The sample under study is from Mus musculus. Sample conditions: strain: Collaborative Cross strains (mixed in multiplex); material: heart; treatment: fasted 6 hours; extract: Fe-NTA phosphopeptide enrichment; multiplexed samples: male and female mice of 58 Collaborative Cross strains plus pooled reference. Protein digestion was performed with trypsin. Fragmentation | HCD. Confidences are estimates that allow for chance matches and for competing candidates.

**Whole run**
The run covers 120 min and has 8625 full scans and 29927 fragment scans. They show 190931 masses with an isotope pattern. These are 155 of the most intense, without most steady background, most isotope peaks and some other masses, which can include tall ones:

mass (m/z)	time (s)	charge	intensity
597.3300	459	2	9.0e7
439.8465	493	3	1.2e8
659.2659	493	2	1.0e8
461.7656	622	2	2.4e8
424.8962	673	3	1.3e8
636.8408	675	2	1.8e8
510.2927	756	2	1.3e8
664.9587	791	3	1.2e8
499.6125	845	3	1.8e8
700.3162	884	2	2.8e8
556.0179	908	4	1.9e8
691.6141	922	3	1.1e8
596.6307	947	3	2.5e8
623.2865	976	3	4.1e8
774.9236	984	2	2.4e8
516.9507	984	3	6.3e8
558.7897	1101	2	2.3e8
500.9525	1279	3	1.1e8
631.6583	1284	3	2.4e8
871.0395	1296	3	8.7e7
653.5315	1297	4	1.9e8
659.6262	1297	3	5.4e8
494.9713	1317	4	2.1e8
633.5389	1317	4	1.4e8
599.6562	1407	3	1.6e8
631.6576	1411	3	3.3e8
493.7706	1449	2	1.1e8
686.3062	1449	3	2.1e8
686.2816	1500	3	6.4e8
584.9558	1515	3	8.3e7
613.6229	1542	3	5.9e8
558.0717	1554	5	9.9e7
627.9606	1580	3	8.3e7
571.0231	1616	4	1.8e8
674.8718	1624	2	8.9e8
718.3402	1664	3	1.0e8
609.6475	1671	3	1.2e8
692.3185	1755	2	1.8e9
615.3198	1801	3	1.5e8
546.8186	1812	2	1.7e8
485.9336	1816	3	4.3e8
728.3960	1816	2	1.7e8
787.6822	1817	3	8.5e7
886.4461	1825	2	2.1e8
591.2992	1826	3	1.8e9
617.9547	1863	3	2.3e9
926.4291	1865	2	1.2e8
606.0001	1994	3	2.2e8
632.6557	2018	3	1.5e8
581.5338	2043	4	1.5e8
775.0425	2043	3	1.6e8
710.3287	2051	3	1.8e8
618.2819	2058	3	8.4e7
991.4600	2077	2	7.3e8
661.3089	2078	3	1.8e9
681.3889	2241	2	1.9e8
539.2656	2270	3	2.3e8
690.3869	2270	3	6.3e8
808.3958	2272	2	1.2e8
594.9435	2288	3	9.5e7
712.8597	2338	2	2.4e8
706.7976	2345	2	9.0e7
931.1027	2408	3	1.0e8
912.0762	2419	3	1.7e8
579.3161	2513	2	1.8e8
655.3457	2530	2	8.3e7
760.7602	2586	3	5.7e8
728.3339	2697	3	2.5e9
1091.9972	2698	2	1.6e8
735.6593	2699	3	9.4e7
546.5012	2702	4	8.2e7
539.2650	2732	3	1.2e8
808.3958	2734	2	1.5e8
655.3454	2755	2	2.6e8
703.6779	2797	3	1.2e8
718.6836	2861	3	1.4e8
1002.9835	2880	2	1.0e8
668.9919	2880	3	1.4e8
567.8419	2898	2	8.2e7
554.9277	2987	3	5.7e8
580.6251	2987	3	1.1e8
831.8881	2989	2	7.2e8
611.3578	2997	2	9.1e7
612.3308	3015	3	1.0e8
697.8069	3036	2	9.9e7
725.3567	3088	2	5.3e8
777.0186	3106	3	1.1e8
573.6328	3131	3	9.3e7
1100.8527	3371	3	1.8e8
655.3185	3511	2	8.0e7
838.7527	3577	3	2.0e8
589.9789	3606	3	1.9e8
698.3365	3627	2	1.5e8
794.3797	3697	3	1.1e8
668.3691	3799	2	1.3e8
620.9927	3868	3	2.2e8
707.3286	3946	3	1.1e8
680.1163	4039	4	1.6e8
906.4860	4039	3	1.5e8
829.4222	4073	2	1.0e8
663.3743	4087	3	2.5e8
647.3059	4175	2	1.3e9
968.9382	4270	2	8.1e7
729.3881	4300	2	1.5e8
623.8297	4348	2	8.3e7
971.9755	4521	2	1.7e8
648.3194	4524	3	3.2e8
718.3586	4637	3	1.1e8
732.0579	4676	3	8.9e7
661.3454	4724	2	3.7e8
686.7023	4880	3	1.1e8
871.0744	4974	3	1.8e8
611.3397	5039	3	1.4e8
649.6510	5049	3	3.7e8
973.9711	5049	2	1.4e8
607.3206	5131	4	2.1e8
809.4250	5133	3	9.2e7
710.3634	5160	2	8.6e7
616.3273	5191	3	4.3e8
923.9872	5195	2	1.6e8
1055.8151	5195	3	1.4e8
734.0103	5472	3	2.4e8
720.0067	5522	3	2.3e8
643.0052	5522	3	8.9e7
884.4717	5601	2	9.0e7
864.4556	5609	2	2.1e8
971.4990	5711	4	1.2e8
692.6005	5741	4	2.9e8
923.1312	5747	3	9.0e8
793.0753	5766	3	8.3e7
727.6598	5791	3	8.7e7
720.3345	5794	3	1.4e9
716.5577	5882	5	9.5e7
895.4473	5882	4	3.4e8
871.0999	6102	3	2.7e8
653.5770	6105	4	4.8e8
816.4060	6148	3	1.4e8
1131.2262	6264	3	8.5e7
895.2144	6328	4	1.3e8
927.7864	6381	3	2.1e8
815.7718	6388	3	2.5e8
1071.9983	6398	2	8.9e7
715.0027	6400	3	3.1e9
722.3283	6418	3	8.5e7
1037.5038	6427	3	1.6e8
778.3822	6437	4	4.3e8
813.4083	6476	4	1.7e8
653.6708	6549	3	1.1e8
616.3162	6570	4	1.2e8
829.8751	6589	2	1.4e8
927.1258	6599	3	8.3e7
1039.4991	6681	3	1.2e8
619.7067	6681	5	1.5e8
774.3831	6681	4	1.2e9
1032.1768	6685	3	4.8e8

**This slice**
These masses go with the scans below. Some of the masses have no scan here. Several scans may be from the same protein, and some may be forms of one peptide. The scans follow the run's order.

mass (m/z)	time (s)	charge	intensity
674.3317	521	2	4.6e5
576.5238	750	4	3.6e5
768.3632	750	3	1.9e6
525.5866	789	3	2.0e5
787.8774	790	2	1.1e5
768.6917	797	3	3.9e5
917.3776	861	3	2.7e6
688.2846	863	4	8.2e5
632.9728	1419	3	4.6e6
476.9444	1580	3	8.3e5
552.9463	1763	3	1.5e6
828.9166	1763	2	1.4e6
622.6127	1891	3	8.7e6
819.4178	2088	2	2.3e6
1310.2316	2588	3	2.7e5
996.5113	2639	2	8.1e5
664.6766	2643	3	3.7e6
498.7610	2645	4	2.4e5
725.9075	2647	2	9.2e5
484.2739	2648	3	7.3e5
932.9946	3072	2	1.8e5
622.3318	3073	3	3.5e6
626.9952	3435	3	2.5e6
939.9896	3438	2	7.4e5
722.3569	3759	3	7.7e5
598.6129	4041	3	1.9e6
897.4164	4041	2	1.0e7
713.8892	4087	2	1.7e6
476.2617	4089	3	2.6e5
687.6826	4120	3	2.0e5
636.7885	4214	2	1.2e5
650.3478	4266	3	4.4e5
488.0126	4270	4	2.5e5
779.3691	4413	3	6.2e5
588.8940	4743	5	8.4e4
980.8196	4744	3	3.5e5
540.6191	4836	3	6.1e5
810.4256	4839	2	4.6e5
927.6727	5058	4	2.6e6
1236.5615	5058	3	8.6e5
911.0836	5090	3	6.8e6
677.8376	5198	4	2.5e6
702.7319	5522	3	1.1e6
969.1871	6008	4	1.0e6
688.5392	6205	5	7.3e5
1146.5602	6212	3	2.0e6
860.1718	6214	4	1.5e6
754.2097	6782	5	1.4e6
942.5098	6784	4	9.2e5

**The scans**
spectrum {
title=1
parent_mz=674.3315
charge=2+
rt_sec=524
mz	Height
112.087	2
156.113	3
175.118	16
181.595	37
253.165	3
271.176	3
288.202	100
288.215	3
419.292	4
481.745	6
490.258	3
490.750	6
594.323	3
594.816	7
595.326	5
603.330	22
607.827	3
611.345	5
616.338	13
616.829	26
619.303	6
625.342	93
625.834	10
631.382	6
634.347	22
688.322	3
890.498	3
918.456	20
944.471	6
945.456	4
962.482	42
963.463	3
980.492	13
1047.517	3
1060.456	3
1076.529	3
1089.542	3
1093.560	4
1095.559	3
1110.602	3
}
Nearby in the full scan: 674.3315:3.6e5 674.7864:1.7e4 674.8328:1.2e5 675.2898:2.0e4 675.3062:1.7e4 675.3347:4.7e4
Assignments: 175.12 (y1), 288.20 (y2), 619.30 (y5), 1060.46 (b6), 271.18 (y2-NH3), 688.32 (y6-H3PO4), 631.38 (b3-H3PO4), 962.48 (b6-H3PO4), 481.75 (b6-H3PO4++), 625.34 (prec-H3PO4++), 112.09 (immonium R-NH3)
Ranked matches:
- [TMTpro]-RTS[Phospho]SEDLR: probable, 85%
- [TMTpro]-RT[Phospho]SSEDLR: outside chance, 10%
Source protein: SLAIN motif-containing protein 2 (Slain2, Q8CI08)

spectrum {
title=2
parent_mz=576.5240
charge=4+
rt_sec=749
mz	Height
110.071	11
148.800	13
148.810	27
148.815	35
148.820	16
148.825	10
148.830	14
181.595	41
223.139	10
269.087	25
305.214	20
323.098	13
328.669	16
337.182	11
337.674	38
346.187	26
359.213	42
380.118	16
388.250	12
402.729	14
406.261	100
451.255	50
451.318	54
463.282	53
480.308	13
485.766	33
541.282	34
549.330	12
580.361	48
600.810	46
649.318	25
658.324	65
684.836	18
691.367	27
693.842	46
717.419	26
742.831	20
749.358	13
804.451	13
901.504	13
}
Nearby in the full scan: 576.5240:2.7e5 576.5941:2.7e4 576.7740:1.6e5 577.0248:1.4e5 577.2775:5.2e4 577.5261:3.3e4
Assignments: 451.32 (y1), 580.36 (y2), 717.42 (y3), 359.21 (y3++), 804.45 (y4), 402.73 (y4++), 901.50 (y5), 451.26 (y5++), 742.83 (y10++), 406.26 (b1), 463.28 (b2), 691.37 (b4), 485.77 (y6-H3PO4++), 600.81 (y8-H3PO4++), 658.32 (y9-H3PO4++), 693.84 (y10-H3PO4++), 549.33 (a3), 110.07 (immonium H), 305.21 (tag ion)
Ranked matches:
- [TMTpro]-TGNNQADTES[Phospho]PSHEK[TMTpro]: probable, 95%
Source protein: Voltage-dependent L-type calcium channel subunit alpha-1C (Cacna1c, Q01815)

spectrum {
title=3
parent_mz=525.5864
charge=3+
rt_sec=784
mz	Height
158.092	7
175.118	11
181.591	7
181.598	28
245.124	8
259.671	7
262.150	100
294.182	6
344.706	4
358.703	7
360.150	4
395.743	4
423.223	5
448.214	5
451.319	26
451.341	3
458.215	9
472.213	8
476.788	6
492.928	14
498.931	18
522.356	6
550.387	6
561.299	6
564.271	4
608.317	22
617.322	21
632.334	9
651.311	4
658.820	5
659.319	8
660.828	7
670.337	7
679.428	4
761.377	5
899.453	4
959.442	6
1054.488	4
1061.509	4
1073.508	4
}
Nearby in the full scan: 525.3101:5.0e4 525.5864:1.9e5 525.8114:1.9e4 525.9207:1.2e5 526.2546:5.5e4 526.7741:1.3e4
Assignments: 175.12 (y1), 262.15 (y2), 448.21 (y4), 561.30 (y5), 632.33 (y6), 761.38 (y7), 259.67 (b2++), 472.21 (b5++), 564.27 (b7++), 158.09 (y1-NH3), 245.12 (y2-NH3), 360.15 (y3-NH3), 959.44 (y9-H3PO4), 294.18 (b3-H3PO4++), 358.70 (b4-H3PO4++), 423.22 (b5-H3PO4++), 608.32 (b9-H3PO4++), 492.93 (prec-H3PO4+++)
Ranked matches:
- [TMTpro]-GRS[Phospho]EEALADSR: secure, 99%
Source protein: Voltage-dependent L-type calcium channel subunit alpha-1C (Cacna1c, Q01815)

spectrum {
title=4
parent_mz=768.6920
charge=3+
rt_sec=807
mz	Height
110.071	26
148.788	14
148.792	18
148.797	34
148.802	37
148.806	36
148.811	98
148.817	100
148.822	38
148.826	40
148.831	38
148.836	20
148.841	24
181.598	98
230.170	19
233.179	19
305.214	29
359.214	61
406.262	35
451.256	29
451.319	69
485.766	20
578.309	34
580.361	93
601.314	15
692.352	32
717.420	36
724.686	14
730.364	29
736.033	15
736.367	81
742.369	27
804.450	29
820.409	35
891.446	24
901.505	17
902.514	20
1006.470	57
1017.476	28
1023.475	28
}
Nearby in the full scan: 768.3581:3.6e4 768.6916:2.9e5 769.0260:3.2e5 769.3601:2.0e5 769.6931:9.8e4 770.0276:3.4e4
Relative to scan 2, the neutral mass is about 0.99 Da heavier. The peaks in common include scan 2's b1, y1, y2, y3, y3++, y4, y5 and y5++. Moved by the same mass: that scan's b4 to 692.35.
Assignments: 451.32 (y1), 580.36 (y2), 717.42 (y3), 359.21 (y3++), 804.45 (y4), 901.51 (y5), 451.26 (y5++), 406.26 (b1), 578.31 (b3), 692.35 (b4), 820.41 (b5), 891.45 (b6), 1006.47 (b7), 485.77 (y6-H2O++), 736.03 (prec-H3PO4+++), 110.07 (immonium H), 305.21 (tag ion)
Ranked matches:
- [TMTpro]-TGN[Deamidated]NQADT[Phospho]ESPSHEK[TMTpro]: uncertain, 55%
- none of these: uncertain, 45%
Source protein: Voltage-dependent L-type calcium channel subunit alpha-1C (Cacna1c, Q01815), if the peptide is right

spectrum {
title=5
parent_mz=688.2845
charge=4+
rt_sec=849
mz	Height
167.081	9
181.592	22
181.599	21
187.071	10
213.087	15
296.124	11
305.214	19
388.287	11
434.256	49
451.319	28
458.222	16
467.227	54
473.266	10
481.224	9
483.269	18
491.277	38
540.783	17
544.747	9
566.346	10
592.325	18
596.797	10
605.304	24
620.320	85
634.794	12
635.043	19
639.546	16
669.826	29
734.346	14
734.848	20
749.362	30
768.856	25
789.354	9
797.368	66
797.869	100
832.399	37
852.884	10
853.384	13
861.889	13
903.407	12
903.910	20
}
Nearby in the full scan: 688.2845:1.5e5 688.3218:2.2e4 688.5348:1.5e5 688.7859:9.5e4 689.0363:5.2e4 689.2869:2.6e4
Assignments: 451.32 (y1), 566.35 (y2), 483.27 (y5++), 540.78 (y6++), 605.30 (y7++), 669.83 (y8++), 734.35 (y9++), 434.26 (b1), 491.28 (b2), 620.32 (b3), 749.36 (b4), 768.86 (y10-H3PO4++), 797.37 (y11-H3PO4++), 861.89 (y12-H3PO4++), 473.27 (b2-H2O), 832.40 (b5-H3PO4), 592.33 (a3), 187.07 (internal GE), 305.21 (tag ion), 734.85 (y9++ iso1), 797.87 (y11-H3PO4++ iso1)
Ranked matches:
- [TMTpro]-EGEET[Phospho]EGS[Phospho]EEEDRENDK[TMTpro]: secure, 99%
Source protein: Nuclear autoantigenic sperm protein (Nasp, Q99MD9)

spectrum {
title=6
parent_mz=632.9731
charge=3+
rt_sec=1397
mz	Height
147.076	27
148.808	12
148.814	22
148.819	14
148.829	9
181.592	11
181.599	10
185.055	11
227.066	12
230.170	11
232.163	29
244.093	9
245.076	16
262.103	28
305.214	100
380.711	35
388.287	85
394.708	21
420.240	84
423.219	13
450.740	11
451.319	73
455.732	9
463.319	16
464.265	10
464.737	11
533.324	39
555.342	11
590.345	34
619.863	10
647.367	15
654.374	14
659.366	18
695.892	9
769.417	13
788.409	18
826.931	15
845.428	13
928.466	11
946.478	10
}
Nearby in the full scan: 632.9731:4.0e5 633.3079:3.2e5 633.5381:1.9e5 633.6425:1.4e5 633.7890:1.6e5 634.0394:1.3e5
Assignments: no ion series assigned
Ranked matches: unassigned

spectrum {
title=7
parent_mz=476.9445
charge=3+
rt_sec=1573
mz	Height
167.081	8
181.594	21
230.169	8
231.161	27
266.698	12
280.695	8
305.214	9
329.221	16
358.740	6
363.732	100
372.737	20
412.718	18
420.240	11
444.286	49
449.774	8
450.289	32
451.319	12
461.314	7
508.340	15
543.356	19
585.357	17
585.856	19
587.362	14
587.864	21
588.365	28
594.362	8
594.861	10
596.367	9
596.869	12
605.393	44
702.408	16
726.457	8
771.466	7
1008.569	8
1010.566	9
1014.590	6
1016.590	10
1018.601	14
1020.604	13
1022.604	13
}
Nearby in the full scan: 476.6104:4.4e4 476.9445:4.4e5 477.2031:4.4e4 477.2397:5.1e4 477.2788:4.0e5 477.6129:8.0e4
Assignments: 451.32 (y1), 508.34 (y2), 605.39 (y3), 461.31 (b1), 231.16 (b1++), 280.70 (b2++), 329.22 (b3++), 412.72 (b4++), 588.37 (y3-NH3), 771.47 (y5-H3PO4), 543.36 (b2-NH3), 726.46 (b4-H3PO4), 363.73 (b4-H3PO4++), 444.29 (prec-H3PO4+++), 305.21 (tag ion)
Ranked matches:
- [TMTpro]-RVPS[Phospho]PGK[TMTpro]: secure, 98%
Source protein: a variant or close relative of SLAIN motif-containing protein 2 (Slain2, Q8CI08)

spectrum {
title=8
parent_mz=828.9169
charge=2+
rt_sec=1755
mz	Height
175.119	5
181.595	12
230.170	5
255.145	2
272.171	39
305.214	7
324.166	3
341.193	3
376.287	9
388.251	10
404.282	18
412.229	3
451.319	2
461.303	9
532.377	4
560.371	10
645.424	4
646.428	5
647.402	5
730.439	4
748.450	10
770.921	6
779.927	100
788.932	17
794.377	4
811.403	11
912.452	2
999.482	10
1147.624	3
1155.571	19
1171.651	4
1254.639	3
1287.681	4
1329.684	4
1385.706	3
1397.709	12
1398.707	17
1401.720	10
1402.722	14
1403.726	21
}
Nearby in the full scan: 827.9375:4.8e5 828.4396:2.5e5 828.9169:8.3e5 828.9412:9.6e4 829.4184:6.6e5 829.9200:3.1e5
Assignments: 175.12 (y1), 272.17 (y2), 404.28 (b1), 461.30 (b2), 560.37 (b3), 647.40 (b4), 748.45 (b5), 1147.62 (b10), 255.15 (y2-NH3), 341.19 (y3-H3PO4), 412.23 (y4-H3PO4), 811.40 (y9-H3PO4), 912.45 (y10-H3PO4), 999.48 (y11-H3PO4), 1155.57 (y13-H3PO4), 730.44 (b5-H2O), 1287.68 (b12-H3PO4), 376.29 (a1), 532.38 (a3), 779.93 (prec-H3PO4++), 305.21 (tag ion)
Ranked matches:
- [TMTpro]-VGVSTPSSGAAS[Phospho]PR: secure, 99%
Source protein: SLAIN motif-containing protein 2 (Slain2, Q8CI08)

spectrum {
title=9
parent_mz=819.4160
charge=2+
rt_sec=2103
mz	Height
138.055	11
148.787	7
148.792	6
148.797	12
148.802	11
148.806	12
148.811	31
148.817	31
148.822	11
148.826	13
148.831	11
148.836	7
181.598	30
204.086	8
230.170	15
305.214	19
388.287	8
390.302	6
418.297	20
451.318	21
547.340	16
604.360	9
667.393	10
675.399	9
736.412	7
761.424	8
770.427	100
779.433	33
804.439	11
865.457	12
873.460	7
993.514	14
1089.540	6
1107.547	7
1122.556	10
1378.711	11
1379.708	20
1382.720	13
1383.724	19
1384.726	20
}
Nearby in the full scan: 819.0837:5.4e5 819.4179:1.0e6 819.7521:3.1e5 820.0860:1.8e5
Assignments: 451.32 (y1), 667.39 (y3), 418.30 (b1), 547.34 (b2), 604.36 (b3), 675.40 (b4), 804.44 (b5), 736.41 (y4-H3PO4), 865.46 (y5-H3PO4), 993.51 (y7-H3PO4), 1122.56 (y8-H3PO4), 873.46 (b6-H3PO4), 1089.54 (b8-H3PO4), 390.30 (a1), 770.43 (prec-H3PO4++), 305.21 (tag ion)
Ranked matches:
- [TMTpro]-LEGAES[Phospho]SEK[TMTpro]: secure, 98%
Source protein: Voltage-dependent L-type calcium channel subunit alpha-1C (Cacna1c, Q01815)

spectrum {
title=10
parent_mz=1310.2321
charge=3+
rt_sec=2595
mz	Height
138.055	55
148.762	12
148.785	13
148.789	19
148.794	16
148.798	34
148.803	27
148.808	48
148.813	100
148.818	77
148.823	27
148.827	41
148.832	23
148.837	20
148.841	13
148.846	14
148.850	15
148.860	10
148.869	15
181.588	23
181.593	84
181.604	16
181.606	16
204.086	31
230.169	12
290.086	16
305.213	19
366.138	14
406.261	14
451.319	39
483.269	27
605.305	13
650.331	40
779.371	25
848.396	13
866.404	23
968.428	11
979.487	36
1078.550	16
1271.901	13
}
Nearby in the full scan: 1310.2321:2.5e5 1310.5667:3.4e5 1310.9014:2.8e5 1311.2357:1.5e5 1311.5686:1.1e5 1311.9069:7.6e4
Assignments: 451.32 (y1), 483.27 (y5++), 605.31 (y7++), 406.26 (b1), 650.33 (b3), 779.37 (b4), 866.40 (b5), 979.49 (b6), 1078.55 (b7), 848.40 (b5-H2O), 305.21 (tag ion)
Ranked matches:
- [TMTpro]-TEDESLVENNDNVDETEGS[Phospho]EEEDRENDK[TMTpro]: uncertain, 60%
- [TMTpro]-TEDESLVENNDNVDET[Phospho]EGSEEEDRENDK[TMTpro]: outside chance, 30%
Source protein: a variant or close relative of Nuclear autoantigenic sperm protein (Nasp, Q99MD9)

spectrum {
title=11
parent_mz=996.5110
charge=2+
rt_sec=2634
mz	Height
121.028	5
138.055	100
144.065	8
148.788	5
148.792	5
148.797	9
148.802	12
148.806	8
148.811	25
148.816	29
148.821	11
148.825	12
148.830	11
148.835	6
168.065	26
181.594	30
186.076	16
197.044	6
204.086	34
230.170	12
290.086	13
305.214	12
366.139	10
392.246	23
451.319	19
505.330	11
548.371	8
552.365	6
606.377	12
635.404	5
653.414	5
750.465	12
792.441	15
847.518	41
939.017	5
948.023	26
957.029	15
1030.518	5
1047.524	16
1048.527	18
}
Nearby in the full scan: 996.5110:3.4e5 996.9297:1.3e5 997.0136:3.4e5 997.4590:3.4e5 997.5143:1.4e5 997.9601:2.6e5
Assignments: 451.32 (y1), 552.37 (y2), 653.41 (y3), 750.47 (y4), 847.52 (y5), 392.25 (b1), 505.33 (b2), 606.38 (b3), 792.44 (b5), 635.40 (y3-H2O), 1047.52 (b8-H3PO4), 305.21 (tag ion), 1048.53 (b8-H3PO4 iso1)
Ranked matches:
- [TMTpro]-SITADGES[Phospho]PPTTK[TMTpro]: secure, 99%
Source protein: Voltage-dependent L-type calcium channel subunit alpha-1C (Cacna1c, Q01815)

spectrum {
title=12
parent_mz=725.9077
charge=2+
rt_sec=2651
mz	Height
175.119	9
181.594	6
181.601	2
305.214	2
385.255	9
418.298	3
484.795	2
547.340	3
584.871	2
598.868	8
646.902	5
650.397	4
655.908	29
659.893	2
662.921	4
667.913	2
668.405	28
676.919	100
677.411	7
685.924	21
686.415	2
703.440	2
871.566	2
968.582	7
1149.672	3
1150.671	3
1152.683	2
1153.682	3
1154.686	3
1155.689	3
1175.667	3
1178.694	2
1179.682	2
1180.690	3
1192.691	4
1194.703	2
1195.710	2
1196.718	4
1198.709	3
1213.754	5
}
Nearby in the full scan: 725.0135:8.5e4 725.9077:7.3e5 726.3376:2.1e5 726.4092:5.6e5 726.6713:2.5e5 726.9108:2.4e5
Assignments: 175.12 (y1), 385.26 (y3), 418.30 (b1), 547.34 (b2), 703.44 (b3), 650.40 (y6-H3PO4), 686.42 (b3-NH3), 968.58 (b6-H3PO4), 484.80 (b6-H3PO4++), 676.92 (prec-H3PO4++), 305.21 (tag ion)
Ranked matches:
- [TMTpro]-IERPVS[Phospho]PLR: secure, 99%
Source protein: Beta-gamma crystallin domain containing 3 (Crybg3, A0A338P6N4)

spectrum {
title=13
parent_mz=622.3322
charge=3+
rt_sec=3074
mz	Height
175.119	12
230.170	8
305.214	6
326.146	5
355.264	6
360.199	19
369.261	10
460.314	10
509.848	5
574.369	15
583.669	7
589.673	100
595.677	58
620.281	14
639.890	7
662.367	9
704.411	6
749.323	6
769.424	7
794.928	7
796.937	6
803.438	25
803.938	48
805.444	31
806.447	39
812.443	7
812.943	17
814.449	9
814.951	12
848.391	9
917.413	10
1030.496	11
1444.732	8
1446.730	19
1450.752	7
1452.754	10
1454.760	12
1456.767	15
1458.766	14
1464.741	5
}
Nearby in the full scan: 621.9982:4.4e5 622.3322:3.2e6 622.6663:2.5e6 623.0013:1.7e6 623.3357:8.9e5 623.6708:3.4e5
Assignments: 175.12 (y1), 360.20 (y3), 620.28 (y5), 749.32 (y6), 848.39 (y7), 369.26 (b1++), 917.41 (y8-H3PO4), 1030.50 (y9-H3PO4), 460.31 (b3-H3PO4++), 509.85 (b4-H3PO4++), 574.37 (b5-H3PO4++), 639.89 (b6-H3PO4++), 704.41 (b7-H3PO4++), 589.67 (prec-H3PO4+++), 305.21 (tag ion)
Ranked matches:
- [TMTpro]-K[TMTpro]IS[Phospho]VEMEGQR: secure, 99%
Source protein: Microtubule-actin cross-linking factor 1, isoforms 1/2/3/4 (Macf1, Q9QXZ0)

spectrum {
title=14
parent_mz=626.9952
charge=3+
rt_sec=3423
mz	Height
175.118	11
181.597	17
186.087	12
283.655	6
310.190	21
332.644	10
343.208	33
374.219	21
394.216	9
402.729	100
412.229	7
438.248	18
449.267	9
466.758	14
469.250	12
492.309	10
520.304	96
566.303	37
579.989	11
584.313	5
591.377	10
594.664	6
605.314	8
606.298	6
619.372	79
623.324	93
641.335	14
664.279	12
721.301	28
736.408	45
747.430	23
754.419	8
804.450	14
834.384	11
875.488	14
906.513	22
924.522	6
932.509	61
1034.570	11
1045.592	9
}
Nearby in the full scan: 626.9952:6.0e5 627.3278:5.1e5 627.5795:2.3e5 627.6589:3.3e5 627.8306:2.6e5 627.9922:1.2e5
Assignments: 175.12 (y1), 343.21 (y3), 664.28 (y6), 332.64 (y6++), 721.30 (y7), 834.38 (y8), 449.27 (b2), 520.30 (b3), 619.37 (b4), 747.43 (b5), 804.45 (b6), 875.49 (b7), 932.51 (b8), 1045.59 (b9), 412.23 (y4-H3PO4), 469.25 (y5-H3PO4), 566.30 (y6-H3PO4), 283.66 (y6-H3PO4++), 623.32 (y7-H3PO4), 736.41 (y8-H3PO4), 906.51 (y10-H3PO4), 1034.57 (y12-H3PO4), 492.31 (a3), 591.38 (a4), 186.09 (internal QG)
Ranked matches:
- [TMTpro]-SGAVQGAGLLGPGS[Phospho]PAR: secure, 99%
Source protein: SLAIN motif-containing protein 2 (Slain2, Q8CI08)

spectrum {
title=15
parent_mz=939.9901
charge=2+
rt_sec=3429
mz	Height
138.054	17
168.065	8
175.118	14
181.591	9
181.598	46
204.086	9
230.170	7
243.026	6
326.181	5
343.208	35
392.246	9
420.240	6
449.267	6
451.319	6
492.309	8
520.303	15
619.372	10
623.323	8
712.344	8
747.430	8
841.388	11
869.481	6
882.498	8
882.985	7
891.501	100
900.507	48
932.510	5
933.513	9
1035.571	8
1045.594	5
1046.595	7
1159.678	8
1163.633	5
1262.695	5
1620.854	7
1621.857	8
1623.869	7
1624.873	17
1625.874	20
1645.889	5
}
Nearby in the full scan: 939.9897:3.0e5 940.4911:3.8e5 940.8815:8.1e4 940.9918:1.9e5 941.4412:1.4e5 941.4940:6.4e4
Same neutral mass as scan 14, in a different charge state and at about the same time. The peaks in common include that scan's b2, b3, b4, b5, b8, b9, y1 and y3.
Assignments: 175.12 (y1), 343.21 (y3), 392.25 (b1), 449.27 (b2), 520.30 (b3), 619.37 (b4), 747.43 (b5), 932.51 (b8), 1045.59 (b9), 326.18 (y3-NH3), 623.32 (y7-H3PO4), 492.31 (a3), 1046.60 (b9 iso1)
Ranked matches:
- [TMTpro]-SGAVQGAGLLGPGS[Phospho]PAR: secure, 99%
Source protein: SLAIN motif-containing protein 2 (Slain2, Q8CI08)

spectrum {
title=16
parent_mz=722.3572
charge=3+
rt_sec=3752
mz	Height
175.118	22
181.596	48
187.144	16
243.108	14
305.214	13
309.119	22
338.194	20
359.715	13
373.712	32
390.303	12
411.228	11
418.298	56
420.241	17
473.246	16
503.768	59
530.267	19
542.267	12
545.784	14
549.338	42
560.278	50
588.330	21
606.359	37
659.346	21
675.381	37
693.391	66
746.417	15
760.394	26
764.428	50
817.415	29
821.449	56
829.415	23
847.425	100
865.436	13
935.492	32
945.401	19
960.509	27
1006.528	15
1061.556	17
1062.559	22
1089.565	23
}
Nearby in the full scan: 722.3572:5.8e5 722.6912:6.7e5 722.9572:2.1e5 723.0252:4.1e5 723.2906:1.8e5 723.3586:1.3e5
Assignments: 175.12 (y1), 945.40 (y8), 418.30 (b1), 549.34 (b2), 606.36 (b3), 693.39 (b4), 764.43 (b5), 821.45 (b6), 935.49 (b7), 1006.53 (b8), 473.25 (y4-H3PO4), 560.28 (y5-H3PO4), 659.35 (y6-H3PO4), 760.39 (y7-H3PO4), 847.43 (y8-H3PO4), 960.51 (y9-H3PO4), 1061.56 (y10-H3PO4), 675.38 (b4-H2O), 746.42 (b5-H2O), 1089.57 (b9-H2O), 390.30 (a1), 243.11 (internal AGN), 305.21 (tag ion), 1062.56 (y10-H3PO4 iso1)
Ranked matches:
- [TMTpro]-LMGSAGNATISTVSS[Phospho]TQR: uncertain, 60%
- [TMTpro]-LMGSAGNATISTVSST[Phospho]QR: outside chance, 30%
Source protein: Voltage-dependent L-type calcium channel subunit alpha-1C (Cacna1c, Q01815)

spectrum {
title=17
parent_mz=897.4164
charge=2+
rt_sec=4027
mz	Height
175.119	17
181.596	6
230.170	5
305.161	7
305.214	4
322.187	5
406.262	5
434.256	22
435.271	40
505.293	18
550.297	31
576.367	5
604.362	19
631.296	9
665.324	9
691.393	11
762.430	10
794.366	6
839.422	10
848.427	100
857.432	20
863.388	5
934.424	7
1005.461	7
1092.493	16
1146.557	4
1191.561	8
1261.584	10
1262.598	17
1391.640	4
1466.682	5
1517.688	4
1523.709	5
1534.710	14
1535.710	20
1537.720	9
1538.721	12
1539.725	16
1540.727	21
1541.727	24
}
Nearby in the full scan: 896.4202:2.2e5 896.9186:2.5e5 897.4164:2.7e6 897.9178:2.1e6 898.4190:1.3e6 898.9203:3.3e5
Assignments: 175.12 (y1), 322.19 (y2), 435.27 (y3), 550.30 (y4), 665.32 (y5), 794.37 (y6), 434.26 (b1), 505.29 (b2), 604.36 (b3), 691.39 (b4), 762.43 (b5), 305.16 (y2-NH3), 863.39 (y7-H3PO4), 934.42 (y8-H3PO4), 1005.46 (y9-H3PO4), 1092.49 (y10-H3PO4), 1191.56 (y11-H3PO4), 1262.60 (y12-H3PO4), 1146.56 (b9-H3PO4), 1261.58 (b10-H3PO4), 406.26 (a1), 576.37 (a3), 848.43 (prec-H3PO4++), 305.21 (tag ion)
Ranked matches:
- [TMTpro]-EAVSAAS[Phospho]EDDIFR: secure, 99%
Source protein: Voltage-dependent L-type calcium channel subunit alpha-1C (Cacna1c, Q01815)

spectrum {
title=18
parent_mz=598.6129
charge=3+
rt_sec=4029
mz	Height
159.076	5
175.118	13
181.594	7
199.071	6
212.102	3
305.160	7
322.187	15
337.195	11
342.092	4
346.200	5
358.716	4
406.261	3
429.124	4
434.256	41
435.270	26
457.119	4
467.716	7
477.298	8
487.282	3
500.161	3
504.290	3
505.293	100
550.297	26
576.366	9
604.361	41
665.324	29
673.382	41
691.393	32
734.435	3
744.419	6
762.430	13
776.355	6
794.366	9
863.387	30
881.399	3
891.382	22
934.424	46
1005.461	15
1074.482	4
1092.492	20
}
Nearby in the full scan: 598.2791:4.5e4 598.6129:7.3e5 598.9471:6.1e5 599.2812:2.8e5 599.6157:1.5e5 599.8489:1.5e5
Same neutral mass as scan 17, at another charge and at about the same time. Shared peaks include that scan's b4, b5, y1, y2, y3, y4, y5 and y6.
Assignments: 175.12 (y1), 322.19 (y2), 435.27 (y3), 550.30 (y4), 665.32 (y5), 794.37 (y6), 434.26 (b1), 505.29 (b2), 604.36 (b3), 691.39 (b4), 762.43 (b5), 305.16 (y2-NH3), 776.36 (y6-H2O), 863.39 (y7-H3PO4), 934.42 (y8-H3PO4), 467.72 (y8-H3PO4++), 1005.46 (y9-H3PO4), 1092.49 (y10-H3PO4), 487.28 (b2-H2O), 673.38 (b4-H2O), 744.42 (b5-H2O), 406.26 (a1), 477.30 (a2), 576.37 (a3), 734.44 (a5), 159.08 (internal SA)
Ranked matches:
- [TMTpro]-EAVSAAS[Phospho]EDDIFR: secure, 99%
Source protein: Voltage-dependent L-type calcium channel subunit alpha-1C (Cacna1c, Q01815)

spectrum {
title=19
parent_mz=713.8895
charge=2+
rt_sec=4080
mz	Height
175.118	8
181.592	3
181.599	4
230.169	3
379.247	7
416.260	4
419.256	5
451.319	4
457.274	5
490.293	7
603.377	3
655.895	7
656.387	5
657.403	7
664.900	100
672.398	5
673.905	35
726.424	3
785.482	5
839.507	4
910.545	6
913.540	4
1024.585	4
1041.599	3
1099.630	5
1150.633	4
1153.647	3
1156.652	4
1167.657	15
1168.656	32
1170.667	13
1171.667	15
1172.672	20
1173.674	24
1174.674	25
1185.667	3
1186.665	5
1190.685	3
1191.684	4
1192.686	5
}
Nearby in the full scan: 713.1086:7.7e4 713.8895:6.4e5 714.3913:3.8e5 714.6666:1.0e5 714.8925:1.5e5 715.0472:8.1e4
Assignments: 175.12 (y1), 416.26 (y4), 657.40 (y6), 419.26 (b1), 490.29 (b2), 603.38 (b3), 726.42 (y7-H3PO4), 839.51 (y8-H3PO4), 910.55 (y9-H3PO4), 672.40 (b4-H3PO4), 785.48 (b5-H3PO4), 913.54 (b6-H3PO4), 1041.60 (b8-H3PO4), 664.90 (prec-H3PO4++)
Ranked matches:
- [TMTpro]-NALS[Phospho]LQAGLR: secure, 99%
Source protein: Voltage-dependent L-type calcium channel subunit alpha-1C (Cacna1c, Q01815)

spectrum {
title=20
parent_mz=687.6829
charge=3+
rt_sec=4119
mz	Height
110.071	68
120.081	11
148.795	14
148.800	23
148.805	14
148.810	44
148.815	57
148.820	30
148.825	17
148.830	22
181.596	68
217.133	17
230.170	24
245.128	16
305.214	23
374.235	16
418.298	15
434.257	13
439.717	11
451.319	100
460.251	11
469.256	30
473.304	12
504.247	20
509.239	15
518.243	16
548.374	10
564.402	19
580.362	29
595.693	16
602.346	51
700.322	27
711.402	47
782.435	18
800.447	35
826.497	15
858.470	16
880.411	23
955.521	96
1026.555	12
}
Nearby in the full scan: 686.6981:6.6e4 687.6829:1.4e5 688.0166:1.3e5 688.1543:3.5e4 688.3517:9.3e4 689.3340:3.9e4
Assignments: 451.32 (y1), 580.36 (y2), 711.40 (y3), 858.47 (y4), 955.52 (y5), 1026.56 (y6), 700.32 (b3), 518.24 (b6++), 473.30 (b2-H3PO4), 602.35 (b3-H3PO4), 800.45 (b5-H3PO4), 880.41 (b5-H2O), 469.26 (b6-H3PO4++), 509.24 (b6-H2O++), 217.13 (internal PF-CO), 245.13 (internal PF), 110.07 (immonium H), 120.08 (immonium F), 305.21 (tag ion)
Ranked matches:
- [TMTpro]-S[Phospho]VEPTHAPFMEK[TMTpro]: secure, 99%
Source protein: Microtubule-actin cross-linking factor 1, isoforms 1/2/3/4 (Macf1, Q9QXZ0)

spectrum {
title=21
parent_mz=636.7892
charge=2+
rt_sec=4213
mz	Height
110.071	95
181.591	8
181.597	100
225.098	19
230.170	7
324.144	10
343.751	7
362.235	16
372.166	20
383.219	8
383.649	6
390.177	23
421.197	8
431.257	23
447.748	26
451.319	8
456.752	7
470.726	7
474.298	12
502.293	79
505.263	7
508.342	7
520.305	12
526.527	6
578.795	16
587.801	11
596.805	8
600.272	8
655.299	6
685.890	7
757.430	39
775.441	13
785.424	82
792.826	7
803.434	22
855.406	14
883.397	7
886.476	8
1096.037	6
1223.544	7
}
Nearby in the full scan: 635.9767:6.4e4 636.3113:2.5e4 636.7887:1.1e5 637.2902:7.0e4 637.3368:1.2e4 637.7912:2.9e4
Assignments: 390.18 (y3), 362.24 (b1), 600.27 (b3), 883.40 (b5), 372.17 (y3-H2O), 655.30 (y5-H2O), 431.26 (b2-H3PO4), 502.29 (b3-H3PO4), 785.42 (b5-H3PO4), 505.26 (b7-H3PO4++), 855.41 (a5), 587.80 (prec-H3PO4++), 225.10 (internal HS), 324.14 (internal WH), 421.20 (internal PWH), 110.07 (immonium H)
Ranked matches:
- [TMTpro]-GS[Phospho]APWHSF: secure, 99%
Source protein: Beta-gamma crystallin domain containing 3 (Crybg3, A0A338P6N4)

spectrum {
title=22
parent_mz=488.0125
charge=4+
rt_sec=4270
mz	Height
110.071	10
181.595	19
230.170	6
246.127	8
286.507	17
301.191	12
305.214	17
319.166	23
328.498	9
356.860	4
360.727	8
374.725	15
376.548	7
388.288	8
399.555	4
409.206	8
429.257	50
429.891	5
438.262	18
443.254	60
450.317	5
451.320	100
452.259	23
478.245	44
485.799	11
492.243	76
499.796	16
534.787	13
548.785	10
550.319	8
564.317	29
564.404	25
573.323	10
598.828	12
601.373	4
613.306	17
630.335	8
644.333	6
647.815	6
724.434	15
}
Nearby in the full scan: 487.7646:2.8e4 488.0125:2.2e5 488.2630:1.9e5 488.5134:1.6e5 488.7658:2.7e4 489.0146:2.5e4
Assignments: 451.32 (y1), 564.40 (y2), 724.43 (y3), 492.24 (b5++), 328.50 (b5+++), 548.79 (b6++), 613.31 (b7++), 409.21 (b7+++), 601.37 (b3-H3PO4), 301.19 (b3-H3PO4++), 374.73 (b4-H3PO4++), 443.25 (b5-H3PO4++), 499.80 (b6-H3PO4++), 564.32 (b7-H3PO4++), 644.33 (b8-H3PO4++), 110.07 (immonium H), 305.21 (tag ion)
Ranked matches:
- [TMTpro]-RAS[Phospho]FHLEC[Carbamidomethyl]LK[TMTpro]: secure, 99%
Source protein: Voltage-dependent L-type calcium channel subunit alpha-1C (Cacna1c, Q01815)

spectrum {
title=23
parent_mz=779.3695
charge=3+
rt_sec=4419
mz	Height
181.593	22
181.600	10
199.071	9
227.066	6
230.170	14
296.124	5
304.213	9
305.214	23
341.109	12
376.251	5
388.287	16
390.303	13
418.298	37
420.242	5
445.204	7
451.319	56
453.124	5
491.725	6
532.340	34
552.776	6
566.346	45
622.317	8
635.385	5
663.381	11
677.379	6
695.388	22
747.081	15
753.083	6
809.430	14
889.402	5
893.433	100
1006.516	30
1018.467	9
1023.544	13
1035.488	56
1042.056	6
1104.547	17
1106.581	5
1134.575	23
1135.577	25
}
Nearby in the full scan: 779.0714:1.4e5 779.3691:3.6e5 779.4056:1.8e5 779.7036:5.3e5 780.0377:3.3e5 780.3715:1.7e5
Assignments: 451.32 (y1), 566.35 (y2), 695.39 (y3), 809.43 (y4), 418.30 (b1), 532.34 (b2), 663.38 (b3), 893.43 (b5), 1006.52 (b6), 1134.58 (b7), 677.38 (y3-H2O), 1104.55 (y7-H3PO4), 552.78 (y7-H3PO4++), 390.30 (a1), 635.39 (a3), 1106.58 (a7), 305.21 (tag ion), 1135.58 (b7 iso1)
Ranked matches:
- [TMTpro]-INMDDLQPS[Phospho]ENEDK[TMTpro]: secure, 99%
Source protein: Voltage-dependent L-type calcium channel subunit alpha-1C (Cacna1c, Q01815)

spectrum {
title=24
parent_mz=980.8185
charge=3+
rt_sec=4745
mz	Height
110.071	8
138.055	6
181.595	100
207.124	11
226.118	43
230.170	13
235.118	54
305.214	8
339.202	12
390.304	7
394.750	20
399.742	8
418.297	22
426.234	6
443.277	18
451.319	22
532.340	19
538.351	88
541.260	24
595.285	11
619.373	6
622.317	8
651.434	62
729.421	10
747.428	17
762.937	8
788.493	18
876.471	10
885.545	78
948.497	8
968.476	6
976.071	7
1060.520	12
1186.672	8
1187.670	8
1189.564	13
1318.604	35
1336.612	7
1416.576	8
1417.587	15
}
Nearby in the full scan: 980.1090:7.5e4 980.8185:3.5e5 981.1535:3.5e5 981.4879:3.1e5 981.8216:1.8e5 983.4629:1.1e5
Assignments: 451.32 (y1), 538.35 (y2), 651.43 (y3), 788.49 (y4), 394.75 (y4++), 885.55 (y5), 443.28 (y5++), 1186.67 (y8), 762.94 (y11++), 418.30 (b1), 532.34 (b2), 619.37 (b3), 747.43 (b4), 876.47 (b5), 1416.58 (b9), 729.42 (b4-H2O), 1060.52 (b7-H3PO4), 1189.56 (b8-H3PO4), 1318.60 (b9-H3PO4), 390.30 (a1), 207.12 (internal PH-CO), 226.12 (internal PQ), 235.12 (internal PH), 339.20 (internal PQI), 426.23 (internal PQIS), 541.26 (internal PQISD), 110.07 (immonium H), 305.21 (tag ion), 1187.67 (y8 iso1)
Ranked matches:
- [TMTpro]-LNSQES[Phospho]DEEPQISDVPHISK[TMTpro]: secure, 99%
Source protein: Microtubule-actin cross-linking factor 1, isoforms 1/2/3/4 (Macf1, Q9QXZ0)

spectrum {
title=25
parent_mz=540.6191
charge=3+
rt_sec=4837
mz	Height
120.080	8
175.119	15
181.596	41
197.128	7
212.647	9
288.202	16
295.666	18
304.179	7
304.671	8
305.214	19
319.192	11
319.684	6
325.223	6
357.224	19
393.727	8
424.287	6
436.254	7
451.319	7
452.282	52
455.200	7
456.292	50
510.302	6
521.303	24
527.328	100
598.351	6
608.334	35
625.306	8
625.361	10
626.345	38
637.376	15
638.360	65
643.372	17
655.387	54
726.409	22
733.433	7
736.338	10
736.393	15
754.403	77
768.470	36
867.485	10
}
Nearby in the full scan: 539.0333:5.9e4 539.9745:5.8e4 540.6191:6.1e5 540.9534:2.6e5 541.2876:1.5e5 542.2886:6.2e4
Assignments: 175.12 (y1), 288.20 (y2), 455.20 (y3), 625.31 (y5), 452.28 (b1), 626.35 (b3), 754.40 (b4), 867.49 (b5), 357.22 (y3-H3PO4), 456.29 (y4-H3PO4), 527.33 (y5-H3PO4), 655.39 (y6-H3PO4), 736.34 (y6-NH3), 768.47 (y7-H3PO4), 521.30 (b2-H2O), 608.33 (b3-H2O), 736.39 (b4-H2O), 424.29 (a1), 598.35 (a3), 726.41 (a4), 120.08 (immonium F), 305.21 (tag ion)
Ranked matches:
- [TMTpro]-FSSQLQAVS[Phospho]LR: secure, 99%
Source protein: Thromboxane A2 receptor (Tbxa2r, P30987)

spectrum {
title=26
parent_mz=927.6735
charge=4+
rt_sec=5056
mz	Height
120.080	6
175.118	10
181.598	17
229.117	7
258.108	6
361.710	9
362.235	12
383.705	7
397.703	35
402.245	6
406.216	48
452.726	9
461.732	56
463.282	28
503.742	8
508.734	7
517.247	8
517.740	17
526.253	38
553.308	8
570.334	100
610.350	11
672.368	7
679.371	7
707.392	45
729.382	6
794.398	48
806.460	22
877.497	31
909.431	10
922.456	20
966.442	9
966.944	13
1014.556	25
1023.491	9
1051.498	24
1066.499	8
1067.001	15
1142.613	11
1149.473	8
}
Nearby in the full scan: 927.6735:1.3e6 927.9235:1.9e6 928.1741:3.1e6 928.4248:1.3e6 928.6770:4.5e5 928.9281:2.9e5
Assignments: 175.12 (y1), 402.25 (y3), 570.33 (y5), 707.39 (y6), 806.46 (y7), 877.50 (y8), 1014.56 (y9), 1142.61 (y10), 729.38 (y13++), 966.44 (y17++), 1066.50 (y19++), 362.24 (b1), 463.28 (b2), 610.35 (b3), 1149.47 (b7), 553.31 (y5-NH3), 679.37 (b4-H3PO4), 794.40 (b5-H3PO4), 922.46 (b6-H3PO4), 1051.50 (b7-H3PO4), 229.12 (internal LD), 258.11 (internal QE), 120.08 (immonium F), 966.94 (y17++ iso1), 1067.00 (y19++ iso1)
Ranked matches:
- [TMTpro]-GTFS[Phospho]DQELDAQSLDDEDDSLQHAVHPALNR: secure, 99%
Source protein: SLAIN motif-containing protein 2 (Slain2, Q8CI08)

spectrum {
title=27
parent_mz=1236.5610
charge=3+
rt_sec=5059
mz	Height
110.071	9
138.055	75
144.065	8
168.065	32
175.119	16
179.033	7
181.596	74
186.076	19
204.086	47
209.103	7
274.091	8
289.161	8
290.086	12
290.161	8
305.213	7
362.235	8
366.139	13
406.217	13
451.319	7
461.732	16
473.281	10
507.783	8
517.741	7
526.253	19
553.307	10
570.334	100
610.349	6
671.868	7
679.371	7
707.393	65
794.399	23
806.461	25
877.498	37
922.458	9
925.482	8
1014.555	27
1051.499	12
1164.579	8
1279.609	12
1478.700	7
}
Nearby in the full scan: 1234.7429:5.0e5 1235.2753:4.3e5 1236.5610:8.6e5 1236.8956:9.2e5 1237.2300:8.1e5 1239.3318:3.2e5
The same neutral mass as scan 26, in a different charge state and at about the same time. Shared peaks include scan 26's b1, b3, y1, y5, y6, y7, y8 and y9.
Assignments: 175.12 (y1), 289.16 (y2), 473.28 (y4), 570.33 (y5), 707.39 (y6), 806.46 (y7), 877.50 (y8), 1014.56 (y9), 507.78 (y9++), 671.87 (y12++), 362.24 (b1), 610.35 (b3), 553.31 (y5-NH3), 679.37 (b4-H3PO4), 794.40 (b5-H3PO4), 922.46 (b6-H3PO4), 1051.50 (b7-H3PO4), 1164.58 (b8-H3PO4), 1279.61 (b9-H3PO4), 1478.70 (b11-H3PO4), 209.10 (internal HA), 110.07 (immonium H), 305.21 (tag ion)
Ranked matches:
- [TMTpro]-GTFS[Phospho]DQELDAQSLDDEDDSLQHAVHPALNR: secure, 98%
Source protein: SLAIN motif-containing protein 2 (Slain2, Q8CI08)

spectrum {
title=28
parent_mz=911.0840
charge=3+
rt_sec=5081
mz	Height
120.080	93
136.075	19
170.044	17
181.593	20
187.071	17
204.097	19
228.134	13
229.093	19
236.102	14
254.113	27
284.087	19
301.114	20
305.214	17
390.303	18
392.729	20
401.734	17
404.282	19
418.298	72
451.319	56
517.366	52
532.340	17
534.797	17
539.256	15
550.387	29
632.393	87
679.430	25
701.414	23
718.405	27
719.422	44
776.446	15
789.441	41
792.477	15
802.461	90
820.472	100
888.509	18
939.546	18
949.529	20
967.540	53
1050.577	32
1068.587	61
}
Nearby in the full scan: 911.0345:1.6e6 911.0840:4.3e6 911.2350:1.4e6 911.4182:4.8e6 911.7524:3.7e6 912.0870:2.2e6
Assignments: 204.10 (y2), 418.30 (b1), 517.37 (b2), 632.39 (b3), 719.42 (b4), 820.47 (b5), 967.54 (b6), 1068.59 (b7), 187.07 (y2-NH3), 301.11 (y3-NH3), 701.41 (b4-H2O), 802.46 (b5-H2O), 949.53 (b6-H2O), 1050.58 (b7-H2O), 390.30 (a1), 792.48 (a5), 939.55 (a6), 228.13 (internal NI), 229.09 (internal NN), 120.08 (immonium F), 136.08 (immonium Y), 305.21 (tag ion)
Ranked matches:
- [TMTpro]-LVDSTFTPSS[Phospho]YSSTGSNANINNA: outside chance, 15%
- [TMTpro]-LVDSTFTPSSYSSTGS[Phospho]NANINNA: outside chance, 15%
- [TMTpro]-LVDSTFTPSSYSS[Phospho]TGSNANINNA: outside chance, 15%
- [TMTpro]-LVDSTFTPS[Phospho]SYSSTGSNANINNA: outside chance, 15%
- none of these: uncertain, 40%
Source protein: Voltage-dependent L-type calcium channel subunit alpha-1C (Cacna1c, Q01815), if the peptide is right

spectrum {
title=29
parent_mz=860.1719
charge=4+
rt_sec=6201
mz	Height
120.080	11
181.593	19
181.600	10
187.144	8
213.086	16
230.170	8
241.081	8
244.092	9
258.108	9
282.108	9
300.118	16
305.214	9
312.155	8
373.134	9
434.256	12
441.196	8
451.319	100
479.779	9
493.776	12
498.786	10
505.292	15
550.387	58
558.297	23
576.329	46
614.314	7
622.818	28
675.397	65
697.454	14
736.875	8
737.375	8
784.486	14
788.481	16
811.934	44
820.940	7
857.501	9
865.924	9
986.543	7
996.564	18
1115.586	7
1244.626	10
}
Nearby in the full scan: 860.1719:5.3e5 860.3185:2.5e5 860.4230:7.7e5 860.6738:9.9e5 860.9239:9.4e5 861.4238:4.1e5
Assignments: 451.32 (y1), 550.39 (y2), 697.45 (y3), 784.49 (y4), 996.56 (y6), 498.79 (y6++), 434.26 (b1), 505.29 (b2), 576.33 (b3), 675.40 (b4), 788.48 (b5), 857.50 (b6-H3PO4), 986.54 (b7-H3PO4), 1115.59 (b8-H3PO4), 1244.63 (b9-H3PO4), 213.09 (internal PD), 244.09 (internal DQ), 258.11 (internal QE), 282.11 (internal PDS-H2O), 300.12 (internal PDS), 373.13 (internal DQE), 120.08 (immonium F), 305.21 (tag ion)
Ranked matches:
- [TMTpro]-EAAVLS[Phospho]EEELDQEVTIGDEPDSFVK[TMTpro]: secure, 99%
Source protein: a variant or close relative of Microtubule-actin cross-linking factor 1, isoforms 1/2/3/4 (Macf1, Q9QXZ0)

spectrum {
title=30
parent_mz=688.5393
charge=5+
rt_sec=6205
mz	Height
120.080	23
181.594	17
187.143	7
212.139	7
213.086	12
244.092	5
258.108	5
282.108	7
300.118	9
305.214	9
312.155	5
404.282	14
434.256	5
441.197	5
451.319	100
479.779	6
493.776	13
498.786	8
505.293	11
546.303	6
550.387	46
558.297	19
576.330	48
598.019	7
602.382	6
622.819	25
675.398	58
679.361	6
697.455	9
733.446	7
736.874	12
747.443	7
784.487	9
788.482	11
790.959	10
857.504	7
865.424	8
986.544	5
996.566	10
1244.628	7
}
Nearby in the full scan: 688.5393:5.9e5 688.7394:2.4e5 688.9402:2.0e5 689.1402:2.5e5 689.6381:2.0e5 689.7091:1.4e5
Assignments: 451.32 (y1), 550.39 (y2), 697.46 (y3), 784.49 (y4), 996.57 (y6), 498.79 (y6++), 434.26 (b1), 505.29 (b2), 576.33 (b3), 675.40 (b4), 788.48 (b5), 857.50 (b6-H3PO4), 986.54 (b7-H3PO4), 1244.63 (b9-H3PO4), 213.09 (internal PD), 244.09 (internal DQ), 258.11 (internal QE), 282.11 (internal PDS-H2O), 300.12 (internal PDS), 120.08 (immonium F), 305.21 (tag ion)
Ranked matches:
- [TMTpro]-EAAVLS[Phospho]EEELDQEVTIGDEPDSFVK[TMTpro] at M+1: secure, 99%
Source protein: a variant or close relative of Microtubule-actin cross-linking factor 1, isoforms 1/2/3/4 (Macf1, Q9QXZ0)

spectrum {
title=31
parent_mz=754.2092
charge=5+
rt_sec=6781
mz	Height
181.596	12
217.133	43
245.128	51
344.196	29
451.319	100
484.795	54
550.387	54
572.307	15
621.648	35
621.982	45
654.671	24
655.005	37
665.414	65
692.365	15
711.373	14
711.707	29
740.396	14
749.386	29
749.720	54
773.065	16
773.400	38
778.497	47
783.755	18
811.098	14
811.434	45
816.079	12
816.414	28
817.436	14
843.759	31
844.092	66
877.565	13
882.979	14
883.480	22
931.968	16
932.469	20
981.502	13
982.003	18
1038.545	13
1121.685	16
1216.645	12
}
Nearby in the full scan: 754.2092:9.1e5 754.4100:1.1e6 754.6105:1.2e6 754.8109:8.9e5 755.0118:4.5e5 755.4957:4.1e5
Assignments: 451.32 (y1), 550.39 (y2), 665.41 (y3), 778.50 (y4), 877.57 (y5), 1121.69 (y7), 931.97 (b13++), 621.65 (b13+++), 981.50 (b14++), 654.67 (b14+++), 692.37 (b15+++), 711.37 (b16+++), 749.39 (b17+++), 773.07 (b18+++), 816.08 (b19+++), 484.80 (b6-H3PO4++), 882.98 (b13-H3PO4++), 217.13 (internal PF-CO), 245.13 (internal PF), 344.20 (internal VPF), 572.31 (internal PFVLD), 621.98 (b13+++ iso1), 655.01 (b14+++ iso1), 711.71 (b16+++ iso1), 749.72 (b17+++ iso1), 773.40 (b18+++ iso1), 816.41 (b19+++ iso1), 883.48 (b13-H3PO4++ iso1), 932.47 (b13++ iso1), 982.00 (b14++ iso1)
Ranked matches:
- [TMTpro]-IERPVS[Phospho]PLRDAEDVLGNAETVPFVLDVK[TMTpro]: secure, 99%
Source protein: Beta-gamma crystallin domain containing 3 (Crybg3, A0A338P6N4)

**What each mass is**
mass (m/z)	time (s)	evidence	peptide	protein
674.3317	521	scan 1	[TMTpro]-RTS[Phospho]SEDLR (site uncertain)	Slain2
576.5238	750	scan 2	[TMTpro]-TGNNQADTES[Phospho]PSHEK[TMTpro]	Cacna1c
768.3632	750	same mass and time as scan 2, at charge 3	[TMTpro]-TGNNQADTES[Phospho]PSHEK[TMTpro]	Cacna1c
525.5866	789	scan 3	[TMTpro]-GRS[Phospho]EEALADSR	Cacna1c
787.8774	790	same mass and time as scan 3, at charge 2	[TMTpro]-GRS[Phospho]EEALADSR	Cacna1c
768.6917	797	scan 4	[TMTpro]-TGN[Deamidated]NQADT[Phospho]ESPSHEK[TMTpro] (uncertain)	Cacna1c, if the peptide is right
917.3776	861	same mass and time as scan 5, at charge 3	[TMTpro]-EGEET[Phospho]EGS[Phospho]EEEDRENDK[TMTpro]	Nasp
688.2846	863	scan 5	[TMTpro]-EGEET[Phospho]EGS[Phospho]EEEDRENDK[TMTpro]	Nasp
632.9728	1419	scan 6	no label	-
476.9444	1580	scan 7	[TMTpro]-RVPS[Phospho]PGK[TMTpro]	a variant or close relative of Slain2
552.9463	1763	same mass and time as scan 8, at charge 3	[TMTpro]-VGVSTPSSGAAS[Phospho]PR	Slain2
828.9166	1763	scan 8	[TMTpro]-VGVSTPSSGAAS[Phospho]PR	Slain2
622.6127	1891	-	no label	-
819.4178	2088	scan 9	[TMTpro]-LEGAES[Phospho]SEK[TMTpro]	Cacna1c
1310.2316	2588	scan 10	[TMTpro]-TEDESLVENNDNVDETEGS[Phospho]EEEDRENDK[TMTpro] (site uncertain)	a variant or close relative of Nasp
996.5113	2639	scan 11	[TMTpro]-SITADGES[Phospho]PPTTK[TMTpro]	Cacna1c
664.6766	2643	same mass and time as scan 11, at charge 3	[TMTpro]-SITADGES[Phospho]PPTTK[TMTpro]	Cacna1c
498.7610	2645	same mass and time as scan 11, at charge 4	[TMTpro]-SITADGES[Phospho]PPTTK[TMTpro]	Cacna1c
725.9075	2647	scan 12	[TMTpro]-IERPVS[Phospho]PLR	Crybg3
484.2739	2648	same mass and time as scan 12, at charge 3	[TMTpro]-IERPVS[Phospho]PLR	Crybg3
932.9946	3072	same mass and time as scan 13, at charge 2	[TMTpro]-K[TMTpro]IS[Phospho]VEMEGQR	Macf1
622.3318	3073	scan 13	[TMTpro]-K[TMTpro]IS[Phospho]VEMEGQR	Macf1
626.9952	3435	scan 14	[TMTpro]-SGAVQGAGLLGPGS[Phospho]PAR	Slain2
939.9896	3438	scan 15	[TMTpro]-SGAVQGAGLLGPGS[Phospho]PAR	Slain2
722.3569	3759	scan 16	[TMTpro]-LMGSAGNATISTVSS[Phospho]TQR (site uncertain)	Cacna1c
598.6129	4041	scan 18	[TMTpro]-EAVSAAS[Phospho]EDDIFR	Cacna1c
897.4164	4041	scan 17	[TMTpro]-EAVSAAS[Phospho]EDDIFR	Cacna1c
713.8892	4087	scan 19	[TMTpro]-NALS[Phospho]LQAGLR	Cacna1c
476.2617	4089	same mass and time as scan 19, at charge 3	[TMTpro]-NALS[Phospho]LQAGLR	Cacna1c
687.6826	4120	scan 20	[TMTpro]-S[Phospho]VEPTHAPFMEK[TMTpro]	Macf1
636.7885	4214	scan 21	[TMTpro]-GS[Phospho]APWHSF	Crybg3
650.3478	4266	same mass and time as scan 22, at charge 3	[TMTpro]-RAS[Phospho]FHLEC[Carbamidomethyl]LK[TMTpro]	Cacna1c
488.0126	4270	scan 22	[TMTpro]-RAS[Phospho]FHLEC[Carbamidomethyl]LK[TMTpro]	Cacna1c
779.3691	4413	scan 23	[TMTpro]-INMDDLQPS[Phospho]ENEDK[TMTpro]	Cacna1c
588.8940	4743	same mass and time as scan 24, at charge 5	[TMTpro]-LNSQES[Phospho]DEEPQISDVPHISK[TMTpro]	Macf1
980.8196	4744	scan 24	[TMTpro]-LNSQES[Phospho]DEEPQISDVPHISK[TMTpro]	Macf1
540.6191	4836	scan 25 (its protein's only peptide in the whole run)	[TMTpro]-FSSQLQAVS[Phospho]LR	Tbxa2r (rests on one peptide)
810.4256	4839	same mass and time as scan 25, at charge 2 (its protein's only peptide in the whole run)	[TMTpro]-FSSQLQAVS[Phospho]LR	Tbxa2r (rests on one peptide)
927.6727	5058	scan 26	[TMTpro]-GTFS[Phospho]DQELDAQSLDDEDDSLQHAVHPALNR	Slain2
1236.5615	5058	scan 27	[TMTpro]-GTFS[Phospho]DQELDAQSLDDEDDSLQHAVHPALNR	Slain2
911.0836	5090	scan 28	[TMTpro]-LVDSTFTPSS[Phospho]YSSTGSNANINNA (only a guess)	Cacna1c, if the peptide is right
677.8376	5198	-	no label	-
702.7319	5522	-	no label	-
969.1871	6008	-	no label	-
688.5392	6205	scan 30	[TMTpro]-EAAVLS[Phospho]EEELDQEVTIGDEPDSFVK[TMTpro] at M+1	a variant or close relative of Macf1
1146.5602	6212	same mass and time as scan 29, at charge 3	[TMTpro]-EAAVLS[Phospho]EEELDQEVTIGDEPDSFVK[TMTpro]	a variant or close relative of Macf1
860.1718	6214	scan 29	[TMTpro]-EAAVLS[Phospho]EEELDQEVTIGDEPDSFVK[TMTpro]	a variant or close relative of Macf1
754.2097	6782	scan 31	[TMTpro]-IERPVS[Phospho]PLRDAEDVLGNAETVPFVLDVK[TMTpro]	Crybg3
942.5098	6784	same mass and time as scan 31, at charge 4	[TMTpro]-IERPVS[Phospho]PLRDAEDVLGNAETVPFVLDVK[TMTpro]	Crybg3

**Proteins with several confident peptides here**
- Scans 1, 7, 8, 14, 15, 26 and 27: 5 peptides of SLAIN motif-containing protein 2 (Slain2, Q8CI08) or of its close relatives.
- Scans 2, 3, 9, 11, 16, 17, 18, 19, 22 and 23: 9 peptides of Voltage-dependent L-type calcium channel subunit alpha-1C (Cacna1c, Q01815). These scans cover residues 64-81, 808-834, 1647-1656, 1685-1697, 1733-1747, 1895-1904, 1973-1981 and 2123-2133 of its 2139 residues. Scans 4 and 28 may belong here too.
- Scans 5 and 10: 2 peptides of Nuclear autoantigenic sperm protein (Nasp, Q99MD9) or of its close relatives.
- Scans 12, 21 and 31: 3 peptides of Beta-gamma crystallin domain containing 3 (Crybg3, A0A338P6N4). These scans cover residues 8-15 and 1762-1789 of its 2952 residues.
- Scans 13, 20, 24, 29 and 30: 4 peptides of Microtubule-actin cross-linking factor 1, isoforms 1/2/3/4 (Macf1, Q9QXZ0) or of its close relatives.